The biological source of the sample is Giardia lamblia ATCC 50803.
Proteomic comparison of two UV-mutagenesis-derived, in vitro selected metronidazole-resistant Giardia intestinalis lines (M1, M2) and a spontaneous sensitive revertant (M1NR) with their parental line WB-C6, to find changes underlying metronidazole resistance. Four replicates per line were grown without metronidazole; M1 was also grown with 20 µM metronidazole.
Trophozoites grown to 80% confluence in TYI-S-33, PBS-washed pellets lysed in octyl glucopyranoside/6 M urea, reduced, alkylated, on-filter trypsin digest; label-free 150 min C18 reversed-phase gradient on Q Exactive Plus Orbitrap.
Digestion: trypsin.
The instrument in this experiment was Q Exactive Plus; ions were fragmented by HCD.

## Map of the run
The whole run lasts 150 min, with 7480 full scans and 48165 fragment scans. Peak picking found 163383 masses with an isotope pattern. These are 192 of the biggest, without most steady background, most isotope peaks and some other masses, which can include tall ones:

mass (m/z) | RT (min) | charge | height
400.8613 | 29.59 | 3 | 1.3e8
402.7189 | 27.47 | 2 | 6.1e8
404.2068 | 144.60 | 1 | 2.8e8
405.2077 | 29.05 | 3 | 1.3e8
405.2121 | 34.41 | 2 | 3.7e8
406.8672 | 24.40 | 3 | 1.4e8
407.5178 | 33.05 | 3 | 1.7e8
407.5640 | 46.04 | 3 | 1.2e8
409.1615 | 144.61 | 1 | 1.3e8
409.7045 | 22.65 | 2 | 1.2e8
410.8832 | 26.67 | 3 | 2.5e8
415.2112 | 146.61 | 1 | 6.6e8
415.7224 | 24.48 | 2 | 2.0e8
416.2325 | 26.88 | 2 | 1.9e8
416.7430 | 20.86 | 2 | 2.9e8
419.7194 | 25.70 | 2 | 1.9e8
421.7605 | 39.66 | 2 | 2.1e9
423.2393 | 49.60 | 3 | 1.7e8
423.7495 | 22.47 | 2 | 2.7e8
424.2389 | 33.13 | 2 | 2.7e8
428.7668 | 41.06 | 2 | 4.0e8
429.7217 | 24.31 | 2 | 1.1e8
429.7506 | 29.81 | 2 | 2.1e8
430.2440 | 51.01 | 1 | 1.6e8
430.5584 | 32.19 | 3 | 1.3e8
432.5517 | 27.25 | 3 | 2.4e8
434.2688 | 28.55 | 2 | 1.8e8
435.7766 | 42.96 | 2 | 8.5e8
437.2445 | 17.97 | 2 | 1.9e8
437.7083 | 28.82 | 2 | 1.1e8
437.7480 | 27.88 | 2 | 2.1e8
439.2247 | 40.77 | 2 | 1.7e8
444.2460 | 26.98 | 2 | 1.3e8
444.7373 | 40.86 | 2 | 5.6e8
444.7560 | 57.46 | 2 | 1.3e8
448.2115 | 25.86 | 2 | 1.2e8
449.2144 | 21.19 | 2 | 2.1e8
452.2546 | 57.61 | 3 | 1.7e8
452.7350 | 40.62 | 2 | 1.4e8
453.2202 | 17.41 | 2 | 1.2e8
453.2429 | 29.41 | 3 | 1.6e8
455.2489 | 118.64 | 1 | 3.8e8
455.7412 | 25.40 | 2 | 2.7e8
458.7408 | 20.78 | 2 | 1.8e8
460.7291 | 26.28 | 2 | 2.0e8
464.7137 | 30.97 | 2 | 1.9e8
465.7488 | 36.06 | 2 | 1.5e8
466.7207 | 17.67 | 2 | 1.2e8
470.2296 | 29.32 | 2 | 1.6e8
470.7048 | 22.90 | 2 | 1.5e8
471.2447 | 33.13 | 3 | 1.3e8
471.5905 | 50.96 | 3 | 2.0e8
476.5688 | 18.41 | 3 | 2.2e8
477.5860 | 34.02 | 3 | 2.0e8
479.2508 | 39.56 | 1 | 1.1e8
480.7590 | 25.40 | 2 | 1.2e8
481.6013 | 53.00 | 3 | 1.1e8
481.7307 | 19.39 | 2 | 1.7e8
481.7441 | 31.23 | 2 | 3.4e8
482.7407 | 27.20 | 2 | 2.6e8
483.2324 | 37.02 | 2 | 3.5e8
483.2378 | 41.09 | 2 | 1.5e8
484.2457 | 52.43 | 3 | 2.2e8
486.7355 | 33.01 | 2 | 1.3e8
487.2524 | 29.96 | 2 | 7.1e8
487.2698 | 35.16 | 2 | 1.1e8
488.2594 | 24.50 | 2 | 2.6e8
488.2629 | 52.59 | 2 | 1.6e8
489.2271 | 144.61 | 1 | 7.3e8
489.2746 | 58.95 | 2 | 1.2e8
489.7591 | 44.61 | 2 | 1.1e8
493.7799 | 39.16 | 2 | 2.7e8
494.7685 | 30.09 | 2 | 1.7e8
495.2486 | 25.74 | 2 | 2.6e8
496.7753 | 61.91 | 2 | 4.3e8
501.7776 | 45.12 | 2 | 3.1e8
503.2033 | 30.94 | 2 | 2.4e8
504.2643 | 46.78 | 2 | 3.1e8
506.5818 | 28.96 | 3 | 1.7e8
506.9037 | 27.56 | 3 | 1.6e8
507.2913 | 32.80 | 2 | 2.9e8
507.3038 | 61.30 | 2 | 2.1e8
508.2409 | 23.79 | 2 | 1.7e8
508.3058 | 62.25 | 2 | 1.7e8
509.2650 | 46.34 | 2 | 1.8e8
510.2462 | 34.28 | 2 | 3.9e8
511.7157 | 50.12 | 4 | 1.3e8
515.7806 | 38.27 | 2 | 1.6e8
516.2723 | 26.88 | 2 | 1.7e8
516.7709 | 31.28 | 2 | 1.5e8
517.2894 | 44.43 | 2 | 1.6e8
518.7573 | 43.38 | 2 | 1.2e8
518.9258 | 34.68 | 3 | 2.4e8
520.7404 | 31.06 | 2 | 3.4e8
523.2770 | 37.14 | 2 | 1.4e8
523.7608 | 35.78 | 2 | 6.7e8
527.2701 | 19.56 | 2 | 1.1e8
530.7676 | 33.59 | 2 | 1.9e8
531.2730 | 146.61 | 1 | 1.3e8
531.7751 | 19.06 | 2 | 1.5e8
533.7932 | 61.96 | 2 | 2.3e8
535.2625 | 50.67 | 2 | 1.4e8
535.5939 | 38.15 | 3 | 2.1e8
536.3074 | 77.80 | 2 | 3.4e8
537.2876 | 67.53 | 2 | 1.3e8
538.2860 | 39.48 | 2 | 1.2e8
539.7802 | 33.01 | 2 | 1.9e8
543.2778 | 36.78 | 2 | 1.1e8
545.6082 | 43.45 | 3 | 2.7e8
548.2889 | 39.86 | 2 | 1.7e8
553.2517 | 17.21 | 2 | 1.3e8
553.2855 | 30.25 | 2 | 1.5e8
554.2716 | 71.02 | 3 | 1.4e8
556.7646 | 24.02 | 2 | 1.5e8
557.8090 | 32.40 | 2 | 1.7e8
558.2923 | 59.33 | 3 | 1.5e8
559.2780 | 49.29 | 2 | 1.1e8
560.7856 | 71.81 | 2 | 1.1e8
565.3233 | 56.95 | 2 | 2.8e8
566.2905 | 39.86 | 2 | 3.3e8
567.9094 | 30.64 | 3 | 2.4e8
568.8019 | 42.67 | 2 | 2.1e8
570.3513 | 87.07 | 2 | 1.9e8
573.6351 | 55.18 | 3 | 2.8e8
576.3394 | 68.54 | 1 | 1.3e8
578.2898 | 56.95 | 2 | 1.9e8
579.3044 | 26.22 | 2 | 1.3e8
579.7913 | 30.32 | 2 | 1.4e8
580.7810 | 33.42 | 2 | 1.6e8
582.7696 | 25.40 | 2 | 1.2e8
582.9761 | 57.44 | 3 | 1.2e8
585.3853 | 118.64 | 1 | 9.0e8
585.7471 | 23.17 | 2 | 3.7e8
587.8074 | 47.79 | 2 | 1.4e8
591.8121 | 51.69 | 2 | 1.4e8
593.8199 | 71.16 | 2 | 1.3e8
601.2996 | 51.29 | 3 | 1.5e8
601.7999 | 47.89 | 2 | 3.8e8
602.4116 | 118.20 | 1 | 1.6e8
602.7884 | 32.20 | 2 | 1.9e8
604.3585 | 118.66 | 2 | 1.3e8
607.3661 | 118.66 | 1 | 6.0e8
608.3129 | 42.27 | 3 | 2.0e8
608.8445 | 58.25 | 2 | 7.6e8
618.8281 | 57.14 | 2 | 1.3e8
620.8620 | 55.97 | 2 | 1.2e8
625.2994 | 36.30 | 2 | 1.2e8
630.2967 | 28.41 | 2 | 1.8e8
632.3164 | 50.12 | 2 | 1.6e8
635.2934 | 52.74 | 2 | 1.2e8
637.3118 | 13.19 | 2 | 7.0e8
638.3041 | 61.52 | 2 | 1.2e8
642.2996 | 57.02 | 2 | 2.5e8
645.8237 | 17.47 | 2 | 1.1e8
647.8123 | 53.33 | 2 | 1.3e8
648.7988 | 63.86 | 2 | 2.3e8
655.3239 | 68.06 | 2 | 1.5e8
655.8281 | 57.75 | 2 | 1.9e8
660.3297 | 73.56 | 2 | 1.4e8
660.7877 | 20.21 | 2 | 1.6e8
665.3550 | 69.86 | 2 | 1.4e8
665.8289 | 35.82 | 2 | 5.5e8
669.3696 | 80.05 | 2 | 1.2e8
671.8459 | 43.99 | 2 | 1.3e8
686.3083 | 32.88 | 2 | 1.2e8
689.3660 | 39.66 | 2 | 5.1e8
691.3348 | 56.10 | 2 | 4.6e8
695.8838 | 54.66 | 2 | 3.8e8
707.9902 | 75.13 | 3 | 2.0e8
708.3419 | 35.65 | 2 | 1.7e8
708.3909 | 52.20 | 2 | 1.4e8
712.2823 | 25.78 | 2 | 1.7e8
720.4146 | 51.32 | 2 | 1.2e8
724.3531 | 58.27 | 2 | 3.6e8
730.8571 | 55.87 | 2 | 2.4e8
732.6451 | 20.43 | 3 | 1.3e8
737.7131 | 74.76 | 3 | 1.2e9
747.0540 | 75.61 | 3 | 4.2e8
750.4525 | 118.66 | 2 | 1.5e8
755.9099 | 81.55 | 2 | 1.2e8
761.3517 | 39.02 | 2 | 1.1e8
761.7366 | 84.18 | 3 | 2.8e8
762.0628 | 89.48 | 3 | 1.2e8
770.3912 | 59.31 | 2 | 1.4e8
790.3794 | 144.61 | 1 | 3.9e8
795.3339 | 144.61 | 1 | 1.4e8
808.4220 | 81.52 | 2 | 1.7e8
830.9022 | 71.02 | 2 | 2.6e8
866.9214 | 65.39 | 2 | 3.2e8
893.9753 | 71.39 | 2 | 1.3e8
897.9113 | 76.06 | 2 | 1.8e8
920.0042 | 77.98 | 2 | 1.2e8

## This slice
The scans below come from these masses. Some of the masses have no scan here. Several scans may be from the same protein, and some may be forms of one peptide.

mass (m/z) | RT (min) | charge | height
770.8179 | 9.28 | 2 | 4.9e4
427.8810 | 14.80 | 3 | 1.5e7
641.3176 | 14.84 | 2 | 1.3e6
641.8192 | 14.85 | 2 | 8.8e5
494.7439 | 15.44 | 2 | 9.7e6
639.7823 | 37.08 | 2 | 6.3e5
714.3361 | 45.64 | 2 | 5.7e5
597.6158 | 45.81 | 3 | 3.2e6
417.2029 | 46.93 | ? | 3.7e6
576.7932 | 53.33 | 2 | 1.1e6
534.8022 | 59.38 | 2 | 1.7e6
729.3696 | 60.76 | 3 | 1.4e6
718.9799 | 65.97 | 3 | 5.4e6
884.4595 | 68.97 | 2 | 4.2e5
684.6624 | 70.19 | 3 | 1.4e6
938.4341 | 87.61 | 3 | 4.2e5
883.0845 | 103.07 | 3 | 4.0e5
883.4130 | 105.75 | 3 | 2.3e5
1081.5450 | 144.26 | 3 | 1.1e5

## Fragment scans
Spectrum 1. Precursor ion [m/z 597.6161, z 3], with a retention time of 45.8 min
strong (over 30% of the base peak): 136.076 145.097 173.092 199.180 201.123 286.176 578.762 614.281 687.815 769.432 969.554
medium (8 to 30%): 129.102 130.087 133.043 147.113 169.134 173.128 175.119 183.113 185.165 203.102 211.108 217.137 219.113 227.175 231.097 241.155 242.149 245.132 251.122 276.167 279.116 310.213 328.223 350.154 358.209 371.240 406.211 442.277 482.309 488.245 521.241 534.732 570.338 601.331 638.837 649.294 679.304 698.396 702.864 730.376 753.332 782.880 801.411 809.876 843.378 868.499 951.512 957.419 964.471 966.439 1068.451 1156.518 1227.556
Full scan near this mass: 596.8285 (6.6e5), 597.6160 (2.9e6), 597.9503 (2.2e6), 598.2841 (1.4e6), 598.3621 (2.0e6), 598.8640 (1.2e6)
Peak assignments:
129.102: y1-H2O
130.087: y1-NH3
133.043: C(cam) immonium
145.097: a2
147.113: y1
173.092: b2
286.176: b3
350.154: internal MFA
406.211: y3
521.241: y4
534.732: y9-NH3++
578.762: y10++
614.281: y11++
649.294: y5
679.304: y12-NH3++
687.815: y12++
753.332: y13++
809.876: y14++
843.378: y7
957.419: y8
1068.451: y9-NH3
1156.518: y10
1227.556: y11
Best match: TALMFAAQNGHQDC(+57.02)VK - confident
Protein: Ankyrin repeat protein 1 (GL50803_0061420, A0A644F2A0)

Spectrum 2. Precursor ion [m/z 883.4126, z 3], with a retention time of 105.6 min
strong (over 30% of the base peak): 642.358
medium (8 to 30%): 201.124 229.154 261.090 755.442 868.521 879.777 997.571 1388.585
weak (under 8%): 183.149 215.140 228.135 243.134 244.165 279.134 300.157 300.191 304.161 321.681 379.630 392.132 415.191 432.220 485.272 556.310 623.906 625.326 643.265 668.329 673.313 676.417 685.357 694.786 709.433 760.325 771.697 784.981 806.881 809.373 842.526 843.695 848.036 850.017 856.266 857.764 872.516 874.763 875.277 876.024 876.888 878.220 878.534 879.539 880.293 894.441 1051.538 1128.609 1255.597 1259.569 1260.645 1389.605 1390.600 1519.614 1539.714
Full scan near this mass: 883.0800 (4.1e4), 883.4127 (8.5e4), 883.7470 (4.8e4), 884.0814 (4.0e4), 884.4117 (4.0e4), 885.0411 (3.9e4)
Peak assignments:
201.124: b2
215.140: internal EL-CO
243.134: internal EL
261.090: internal EM
300.191: b3
304.161: y2
321.681: y5++
392.132: internal EMM
415.191: y3-NH3
432.220: y3
485.272: b5
556.310: b6
625.326: y5-NH3
642.358: y5
668.329: b7-NH3
685.357: b7
755.442: y6
868.521: y7
997.571: y8
1128.609: y9
1388.585: b14
1519.614: b15
Best match: SLVNAAEN(+0.98)GDTDAEMMELLPLQER via the M+1 peak - fairly confident
Protein: Ankyrin repeat protein 1 (GL50803_0061420, A0A644F2A0)

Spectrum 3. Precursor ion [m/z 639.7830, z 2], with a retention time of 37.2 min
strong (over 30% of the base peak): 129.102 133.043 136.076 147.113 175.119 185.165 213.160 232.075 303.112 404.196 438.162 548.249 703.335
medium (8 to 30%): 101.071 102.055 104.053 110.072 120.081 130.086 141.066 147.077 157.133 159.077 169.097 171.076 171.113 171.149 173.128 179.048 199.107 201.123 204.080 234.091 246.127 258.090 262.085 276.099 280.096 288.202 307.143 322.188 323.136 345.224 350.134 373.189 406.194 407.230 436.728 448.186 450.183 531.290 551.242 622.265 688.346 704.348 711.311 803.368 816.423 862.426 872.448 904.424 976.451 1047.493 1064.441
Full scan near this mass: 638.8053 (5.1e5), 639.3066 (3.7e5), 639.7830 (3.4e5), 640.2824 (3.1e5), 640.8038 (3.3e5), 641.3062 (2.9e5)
Peak assignments:
133.043: a1
175.119: y1
204.080: a2
232.075: b2
303.112: b3
345.224: y3
531.290: y5
703.335: y7
816.423: y8
976.451: y9
1047.493: y10
Best match: C(+57.02)AAC(+57.02)IGDADAVR - confident
Protein: Ankyrin repeat protein 1 (GL50803_0061420, A0A644F2A0)

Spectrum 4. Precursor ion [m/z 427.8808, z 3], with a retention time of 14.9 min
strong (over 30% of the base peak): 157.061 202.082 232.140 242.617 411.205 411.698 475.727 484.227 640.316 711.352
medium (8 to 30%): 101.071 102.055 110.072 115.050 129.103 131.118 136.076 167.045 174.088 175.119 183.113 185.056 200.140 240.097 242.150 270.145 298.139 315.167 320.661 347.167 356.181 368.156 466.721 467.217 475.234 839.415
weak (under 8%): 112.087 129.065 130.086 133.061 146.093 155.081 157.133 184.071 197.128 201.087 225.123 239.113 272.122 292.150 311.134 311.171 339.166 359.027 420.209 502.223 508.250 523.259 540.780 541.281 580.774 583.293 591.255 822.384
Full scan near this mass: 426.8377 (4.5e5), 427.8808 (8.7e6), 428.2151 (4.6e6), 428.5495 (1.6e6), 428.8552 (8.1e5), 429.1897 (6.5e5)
Peak assignments:
101.071: Q immonium
110.072: H immonium
112.087: R-NH3 immonium
129.065: internal AG
174.088: y3++
175.119: y1
184.071: b2-H2O
185.056: b2-NH3
202.082: b2
232.140: y2
242.150: internal LQ
242.617: y4++
292.150: y5++
298.139: b3-NH3
315.167: b3
320.661: y6++
347.167: y3
356.181: y7++
411.205: y8-H2O++
411.698: y8-NH3++
420.209: y8++
475.234: y9-H2O++
475.727: y9-NH3++
484.227: y4
540.780: y10++
541.281: y10++ M+1
583.293: y5
640.316: y6
711.352: y7
822.384: y8-NH3
839.415: y8
Best match: SNLQQAGVHDGR - confident
Protein: Ankyrin repeat protein 1 (GL50803_0061420, A0A644F2A0)

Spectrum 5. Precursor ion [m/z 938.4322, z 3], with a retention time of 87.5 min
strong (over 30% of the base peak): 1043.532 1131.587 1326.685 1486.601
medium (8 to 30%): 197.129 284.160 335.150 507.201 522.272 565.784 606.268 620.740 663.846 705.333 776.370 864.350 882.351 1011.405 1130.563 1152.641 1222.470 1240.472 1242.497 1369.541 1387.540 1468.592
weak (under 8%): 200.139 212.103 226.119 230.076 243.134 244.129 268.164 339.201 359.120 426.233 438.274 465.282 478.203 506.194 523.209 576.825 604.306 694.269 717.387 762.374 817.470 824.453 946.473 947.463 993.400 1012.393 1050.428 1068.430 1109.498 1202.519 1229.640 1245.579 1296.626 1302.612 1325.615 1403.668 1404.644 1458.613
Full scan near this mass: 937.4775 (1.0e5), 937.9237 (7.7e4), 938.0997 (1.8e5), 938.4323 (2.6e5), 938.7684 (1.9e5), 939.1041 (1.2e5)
Peak assignments: none
Best match: unidentified

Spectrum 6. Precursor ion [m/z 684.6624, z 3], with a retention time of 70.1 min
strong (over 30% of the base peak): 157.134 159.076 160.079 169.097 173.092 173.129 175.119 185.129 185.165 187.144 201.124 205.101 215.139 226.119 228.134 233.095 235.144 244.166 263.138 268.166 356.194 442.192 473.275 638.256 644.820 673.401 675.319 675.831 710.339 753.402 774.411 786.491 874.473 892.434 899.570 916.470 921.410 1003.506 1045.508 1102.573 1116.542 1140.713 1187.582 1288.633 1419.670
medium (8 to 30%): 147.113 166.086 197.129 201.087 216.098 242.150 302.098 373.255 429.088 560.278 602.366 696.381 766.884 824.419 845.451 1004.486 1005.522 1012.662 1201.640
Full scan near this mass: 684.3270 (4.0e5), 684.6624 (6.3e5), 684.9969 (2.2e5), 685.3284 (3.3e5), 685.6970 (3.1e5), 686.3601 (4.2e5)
Peak assignments:
175.119: y1
205.101: a2
216.098: internal TGG
233.095: b2
373.255: y3
644.820: y12++
696.381: y6
710.339: y13++
753.402: y7
766.884: y14++
916.470: y8
1045.508: y9
1116.542: y10
1187.582: y11
1288.633: y12
1419.670: y13
Best match: MTGGTALMTAAEYGHADVVR via the M+1 peak - confident
Protein: Ankyrin repeat protein 1 (GL50803_0061420, A0A644F2A0)

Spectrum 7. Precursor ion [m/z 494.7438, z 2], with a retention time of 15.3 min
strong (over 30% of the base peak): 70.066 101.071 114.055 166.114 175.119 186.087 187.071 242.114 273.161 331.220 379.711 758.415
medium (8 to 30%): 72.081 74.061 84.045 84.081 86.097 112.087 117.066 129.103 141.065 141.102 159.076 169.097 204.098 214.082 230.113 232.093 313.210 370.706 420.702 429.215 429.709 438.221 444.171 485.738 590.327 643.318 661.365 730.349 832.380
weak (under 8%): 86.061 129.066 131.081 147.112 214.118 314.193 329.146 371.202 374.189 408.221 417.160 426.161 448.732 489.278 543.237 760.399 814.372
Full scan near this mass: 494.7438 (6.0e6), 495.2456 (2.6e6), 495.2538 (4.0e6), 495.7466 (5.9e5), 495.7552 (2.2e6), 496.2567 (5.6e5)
Peak assignments:
72.081: V immonium
84.045: Q-NH3 immonium
86.061: a1
101.071: Q immonium
112.087: R-NH3 immonium
114.055: b1
175.119: y1
214.118: a2
242.114: b2
273.161: y4++
313.210: y2-H2O
314.193: y2-NH3
329.146: b3
331.220: y2
371.202: internal VDR
374.189: y6++
417.160: internal SDVD
426.161: b4-H2O
429.215: y3-NH3
429.709: y7-NH3++
438.221: y7++
444.171: b4
485.738: precursor-H2O++
543.237: b5
643.318: y5-NH3
730.349: y6-NH3
814.372: b7
Best match: (+42.01)-AQSDVDRR - confident
Protein: Ankyrin repeat protein 1 (GL50803_0061420, A0A644F2A0)

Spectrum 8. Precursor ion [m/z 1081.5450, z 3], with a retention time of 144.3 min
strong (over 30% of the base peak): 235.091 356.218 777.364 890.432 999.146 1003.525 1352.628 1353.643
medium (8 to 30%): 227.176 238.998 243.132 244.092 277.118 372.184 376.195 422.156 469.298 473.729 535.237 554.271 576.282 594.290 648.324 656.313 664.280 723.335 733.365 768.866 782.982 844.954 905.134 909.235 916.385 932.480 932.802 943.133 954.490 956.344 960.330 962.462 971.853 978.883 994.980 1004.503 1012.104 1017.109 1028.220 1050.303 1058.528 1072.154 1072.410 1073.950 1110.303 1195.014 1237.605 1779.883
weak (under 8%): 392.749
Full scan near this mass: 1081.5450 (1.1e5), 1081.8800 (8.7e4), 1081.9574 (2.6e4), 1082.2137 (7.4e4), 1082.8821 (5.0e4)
Peak assignments:
235.091: y2
277.118: b2
356.218: internal ELI
422.156: internal YEE
469.298: internal IIEI
535.237: internal IYEE
576.282: b5-H2O
594.290: b5
723.335: b6
1237.605: b12
1352.628: b13
1353.643: b13 M+1
Best match: EFIGFEAGTTALDIANELIYEEIIEILSE - tentative
Protein: Ankyrin repeat protein 1 (GL50803_0061420, A0A644F2A0), if the peptide is right

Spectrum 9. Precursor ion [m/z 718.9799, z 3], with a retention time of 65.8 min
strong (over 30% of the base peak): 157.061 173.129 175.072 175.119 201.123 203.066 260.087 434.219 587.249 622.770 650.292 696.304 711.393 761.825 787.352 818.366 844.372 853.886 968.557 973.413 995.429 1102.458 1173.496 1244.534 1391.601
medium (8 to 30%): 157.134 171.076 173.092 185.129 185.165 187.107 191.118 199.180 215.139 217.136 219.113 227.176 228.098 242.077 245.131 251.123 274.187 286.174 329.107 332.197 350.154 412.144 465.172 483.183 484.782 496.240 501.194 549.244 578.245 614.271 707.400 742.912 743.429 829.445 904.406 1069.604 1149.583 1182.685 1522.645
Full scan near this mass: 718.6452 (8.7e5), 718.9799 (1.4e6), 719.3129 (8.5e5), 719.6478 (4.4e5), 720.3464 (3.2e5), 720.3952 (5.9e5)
Peak assignments:
157.134: internal AL-CO
173.092: internal TA
175.072: a2
175.119: y1
185.129: internal AL
191.118: internal FA-CO
203.066: b2
217.136: internal LM-CO
219.113: internal FA
242.077: b3-H2O
245.131: internal LM
260.087: b3
274.187: y2
286.174: internal TAL
329.107: b4-H2O
350.154: internal MFA
434.219: y3
501.194: b6-H2O
549.244: y4
578.245: y10-H2O++
587.249: y10++
622.770: y11++
650.292: y5
696.304: y12++
761.825: y13++
787.352: y6
818.366: y14++
844.372: y7
853.886: y15++
904.406: y16++
973.413: y8
1102.458: y9
1173.496: y10
1244.534: y11
1391.601: y12
1522.645: y13
Best match: SDGSTALMFAAEEGHTDC(+57.02)VR via the M+1 peak - confident
Protein: Ankyrin repeat protein 1 (GL50803_0061420, A0A644F2A0)

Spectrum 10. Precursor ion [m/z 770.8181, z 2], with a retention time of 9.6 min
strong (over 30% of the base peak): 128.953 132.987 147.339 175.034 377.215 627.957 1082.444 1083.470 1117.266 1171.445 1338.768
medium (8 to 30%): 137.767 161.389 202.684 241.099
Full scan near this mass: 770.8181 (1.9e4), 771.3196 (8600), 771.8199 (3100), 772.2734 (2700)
Peak assignments:
377.215: y3
1082.444: y9
Best match: SDAGQSC(+57.02)SENQTTR - tentative
Protein: Uncharacterized protein (GL50803_0014972, D3KHN3), if the peptide is right

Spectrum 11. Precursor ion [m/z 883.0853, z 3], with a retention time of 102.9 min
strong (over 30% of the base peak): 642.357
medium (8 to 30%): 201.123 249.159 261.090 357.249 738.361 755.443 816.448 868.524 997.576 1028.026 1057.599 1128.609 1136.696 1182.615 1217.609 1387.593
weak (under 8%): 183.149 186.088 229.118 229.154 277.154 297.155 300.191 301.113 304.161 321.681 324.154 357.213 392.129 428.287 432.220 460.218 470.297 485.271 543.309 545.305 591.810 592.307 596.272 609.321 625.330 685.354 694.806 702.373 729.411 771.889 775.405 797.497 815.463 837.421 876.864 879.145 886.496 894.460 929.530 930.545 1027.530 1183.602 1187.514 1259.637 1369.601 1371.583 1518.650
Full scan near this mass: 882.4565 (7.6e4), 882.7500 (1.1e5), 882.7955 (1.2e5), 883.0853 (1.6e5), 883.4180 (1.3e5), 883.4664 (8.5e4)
Peak assignments:
186.088: internal NA
201.123: b2
261.090: internal EM
300.191: b3
301.113: internal ENG
304.161: y2
321.681: y5++
392.129: internal EMM
432.220: y3
485.271: b5
545.305: y4
625.330: y5-NH3
642.357: y5
685.354: b7
755.443: y6
868.524: y7
997.576: y8
1128.609: y9
1187.514: b12
1259.637: y10
1369.601: b14-H2O
1387.593: b14
1518.650: b15
Best match: SLVNAAENGDTDAEMMELLPLQER via the M+1 peak - confident
Protein: Ankyrin repeat protein 1 (GL50803_0061420, A0A644F2A0)

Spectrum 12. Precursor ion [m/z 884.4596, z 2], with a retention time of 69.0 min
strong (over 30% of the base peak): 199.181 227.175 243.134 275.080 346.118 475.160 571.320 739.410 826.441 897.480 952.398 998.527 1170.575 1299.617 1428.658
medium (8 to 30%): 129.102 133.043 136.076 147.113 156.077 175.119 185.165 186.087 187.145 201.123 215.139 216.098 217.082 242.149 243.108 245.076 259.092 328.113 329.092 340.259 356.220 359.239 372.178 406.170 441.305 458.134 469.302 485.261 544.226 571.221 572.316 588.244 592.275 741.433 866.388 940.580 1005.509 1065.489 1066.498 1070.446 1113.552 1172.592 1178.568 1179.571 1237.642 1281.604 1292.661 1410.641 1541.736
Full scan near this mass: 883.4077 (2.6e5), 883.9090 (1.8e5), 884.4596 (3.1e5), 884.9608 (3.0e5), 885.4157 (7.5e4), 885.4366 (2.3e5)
Peak assignments:
175.119: y1
199.181: a2
215.139: internal LE-CO
217.082: internal DT
227.175: b2
243.134: internal LE
259.092: internal EE
340.259: b3
356.220: internal LLE
359.239: y3
372.178: internal LEE
441.305: a4
469.302: b4
485.261: internal LLEE
571.320: y5
739.410: y7
826.441: y8
897.480: y9
998.527: y10
1113.552: y11
1170.575: y12
1281.604: y13-H2O
1299.617: y13
1410.641: y14-H2O
1428.658: y14
1541.736: y15
Best match: ILLEEGDTASPAPDALR - confident
Protein: Ankyrin repeat protein 1 (GL50803_0017219, A8B598)

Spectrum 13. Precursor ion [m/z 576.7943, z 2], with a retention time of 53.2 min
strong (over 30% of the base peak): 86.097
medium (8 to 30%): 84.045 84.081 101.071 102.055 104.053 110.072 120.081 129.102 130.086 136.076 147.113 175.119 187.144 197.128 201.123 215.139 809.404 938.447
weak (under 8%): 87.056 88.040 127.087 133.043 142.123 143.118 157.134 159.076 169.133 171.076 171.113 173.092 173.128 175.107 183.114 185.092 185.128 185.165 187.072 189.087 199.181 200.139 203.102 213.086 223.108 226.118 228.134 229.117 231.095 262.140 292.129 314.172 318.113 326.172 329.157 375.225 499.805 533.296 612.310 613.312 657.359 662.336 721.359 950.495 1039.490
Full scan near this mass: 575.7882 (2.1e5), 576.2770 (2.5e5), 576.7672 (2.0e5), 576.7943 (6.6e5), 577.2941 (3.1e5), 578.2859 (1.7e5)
Peak assignments:
84.045: E-H2O immonium
84.081: K-NH3 immonium
86.097: L/I immonium
88.040: D immonium
102.055: E immonium
120.081: F immonium
129.102: y1-H2O
130.086: y1-NH3
147.113: y1
157.134: internal AI-CO
159.076: internal SA
185.128: internal AI
187.144: a2
197.128: b2-H2O
201.123: internal ID-CO
215.139: b2
229.117: internal ID
262.140: y2
326.172: b3-H2O
375.225: y3
533.296: y5
662.336: y6
809.404: y7
938.447: y8
1039.490: y9
Best match: LTEFESAIDK - confident
Protein: Uncharacterized protein (GL50803_0014972, D3KHN3)

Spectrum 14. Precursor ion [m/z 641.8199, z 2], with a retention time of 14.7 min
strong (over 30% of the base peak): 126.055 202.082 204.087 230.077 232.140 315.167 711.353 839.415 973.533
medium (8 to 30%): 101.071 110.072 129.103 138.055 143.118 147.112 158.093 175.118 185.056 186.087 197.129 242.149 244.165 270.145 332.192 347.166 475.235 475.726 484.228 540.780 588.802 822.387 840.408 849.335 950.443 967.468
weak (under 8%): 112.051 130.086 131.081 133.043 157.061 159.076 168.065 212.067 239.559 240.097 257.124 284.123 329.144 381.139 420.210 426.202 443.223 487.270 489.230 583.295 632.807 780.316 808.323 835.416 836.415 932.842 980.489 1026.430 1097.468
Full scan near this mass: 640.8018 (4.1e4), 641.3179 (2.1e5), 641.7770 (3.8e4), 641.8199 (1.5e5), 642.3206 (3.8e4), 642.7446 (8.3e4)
Peak assignments:
101.071: Q immonium
110.072: H immonium
158.093: y1-NH3
175.118: y1
185.056: b2-NH3
202.082: b2
232.140: y2
242.149: internal LQ
257.124: internal QQ
315.167: b3
347.166: y3
420.210: y8++
426.202: b4-NH3
443.223: b4
475.235: y9-H2O++
475.726: y9-NH3++
484.228: y4
540.780: y10++
583.295: y5
588.802: y11-H2O++
632.807: precursor-NH3++
711.353: y7
822.387: y8-NH3
839.415: y8
950.443: y9-NH3
967.468: y9
Best match: SNLQQAGVHDGR via the M+1 peak - confident
Protein: Ankyrin repeat protein 1 (GL50803_0061420, A0A644F2A0)

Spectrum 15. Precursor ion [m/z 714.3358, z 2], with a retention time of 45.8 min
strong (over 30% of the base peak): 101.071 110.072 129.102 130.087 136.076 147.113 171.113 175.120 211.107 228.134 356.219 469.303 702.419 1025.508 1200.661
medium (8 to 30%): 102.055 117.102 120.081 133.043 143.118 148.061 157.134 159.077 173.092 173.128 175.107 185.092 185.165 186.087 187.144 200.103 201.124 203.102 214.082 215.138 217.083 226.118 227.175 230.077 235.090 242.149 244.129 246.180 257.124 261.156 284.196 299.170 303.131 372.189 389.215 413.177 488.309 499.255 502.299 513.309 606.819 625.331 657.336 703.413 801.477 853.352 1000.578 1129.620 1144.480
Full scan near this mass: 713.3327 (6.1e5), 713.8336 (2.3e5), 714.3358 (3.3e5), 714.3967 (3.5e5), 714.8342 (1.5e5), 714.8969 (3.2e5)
Peak assignments:
101.071: Q immonium
129.102: y1-H2O
130.087: y1-NH3
133.043: C(cam) immonium
136.076: Y immonium
143.118: a2
147.113: y1
171.113: b2
284.196: b3
853.352: y7
1144.480: y9
Best match: VAIYQQDMATC(+57.02)K - fairly confident
Protein: Uncharacterized protein (GL50803_0014972, D3KHN3)

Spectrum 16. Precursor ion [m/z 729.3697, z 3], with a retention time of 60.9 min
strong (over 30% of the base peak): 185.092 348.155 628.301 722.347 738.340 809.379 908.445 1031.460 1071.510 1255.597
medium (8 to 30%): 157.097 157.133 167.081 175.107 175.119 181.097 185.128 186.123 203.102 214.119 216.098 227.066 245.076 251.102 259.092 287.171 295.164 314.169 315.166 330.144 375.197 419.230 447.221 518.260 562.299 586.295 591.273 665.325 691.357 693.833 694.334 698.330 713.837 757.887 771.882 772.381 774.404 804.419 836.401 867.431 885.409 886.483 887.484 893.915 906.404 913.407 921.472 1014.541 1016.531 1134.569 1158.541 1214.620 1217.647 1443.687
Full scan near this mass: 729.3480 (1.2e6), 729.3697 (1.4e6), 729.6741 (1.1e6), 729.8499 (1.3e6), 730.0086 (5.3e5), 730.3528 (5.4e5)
Peak assignments:
586.295: b6
867.431: b9
921.472: y8
Best match: RVESGGPPSPSGGVTELMQTAK via the M+1 peak - tentative
Protein: Ankyrin repeat protein 1 (GL50803_0061420, A0A644F2A0), if the peptide is right

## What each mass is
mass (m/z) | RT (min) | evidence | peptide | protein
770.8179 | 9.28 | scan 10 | SDAGQSC(+57.02)SENQTTR (uncertain) | Uncharacterized protein (D3KHN3), if the peptide is right
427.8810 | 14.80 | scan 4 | SNLQQAGVHDGR | Ankyrin repeat protein 1 (A0A644F2A0)
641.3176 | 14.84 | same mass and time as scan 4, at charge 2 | SNLQQAGVHDGR | Ankyrin repeat protein 1 (A0A644F2A0)
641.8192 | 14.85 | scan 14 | SNLQQAGVHDGR via the M+1 peak | Ankyrin repeat protein 1 (A0A644F2A0)
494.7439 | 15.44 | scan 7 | (+42.01)-AQSDVDRR | Ankyrin repeat protein 1 (A0A644F2A0)
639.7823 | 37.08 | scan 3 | C(+57.02)AAC(+57.02)IGDADAVR | Ankyrin repeat protein 1 (A0A644F2A0)
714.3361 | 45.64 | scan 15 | VAIYQQDMATC(+57.02)K | Uncharacterized protein (D3KHN3)
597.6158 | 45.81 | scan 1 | TALMFAAQNGHQDC(+57.02)VK | Ankyrin repeat protein 1 (A0A644F2A0)
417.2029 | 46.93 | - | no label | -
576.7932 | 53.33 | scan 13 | LTEFESAIDK | Uncharacterized protein (D3KHN3)
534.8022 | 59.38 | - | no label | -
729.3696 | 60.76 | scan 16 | RVESGGPPSPSGGVTELMQTAK via the M+1 peak (uncertain) | Ankyrin repeat protein 1 (A0A644F2A0), if the peptide is right
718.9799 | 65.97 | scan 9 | SDGSTALMFAAEEGHTDC(+57.02)VR via the M+1 peak | Ankyrin repeat protein 1 (A0A644F2A0)
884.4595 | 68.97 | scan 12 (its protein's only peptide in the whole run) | ILLEEGDTASPAPDALR | Ankyrin repeat protein 1 (A8B598) (rests on one peptide)
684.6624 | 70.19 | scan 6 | MTGGTALMTAAEYGHADVVR via the M+1 peak | Ankyrin repeat protein 1 (A0A644F2A0)
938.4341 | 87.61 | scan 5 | no label | -
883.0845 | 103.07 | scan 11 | SLVNAAENGDTDAEMMELLPLQER via the M+1 peak | Ankyrin repeat protein 1 (A0A644F2A0)
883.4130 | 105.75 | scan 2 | SLVNAAEN(+0.98)GDTDAEMMELLPLQER via the M+1 peak | Ankyrin repeat protein 1 (A0A644F2A0)
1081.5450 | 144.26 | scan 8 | EFIGFEAGTTALDIANELIYEEIIEILSE (uncertain) | Ankyrin repeat protein 1 (A0A644F2A0), if the peptide is right

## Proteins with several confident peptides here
- Scans 1, 2, 3, 4, 6, 7, 9, 11 and 14: 7 peptides of Ankyrin repeat protein 1 (GL50803_0061420, A0A644F2A0). These scans cover residues 2-9, 208-231, 245-264, 342-357, 369-388 and 407-430 of its 612 residues. Scans 8 and 16 may belong here too.
- Scans 13 and 15: 2 peptides of Uncharacterized protein (GL50803_0014972, D3KHN3). These scans cover residues 1040-1051 and 1062-1071 of its 1081 residues. Scan 10 may belong here too.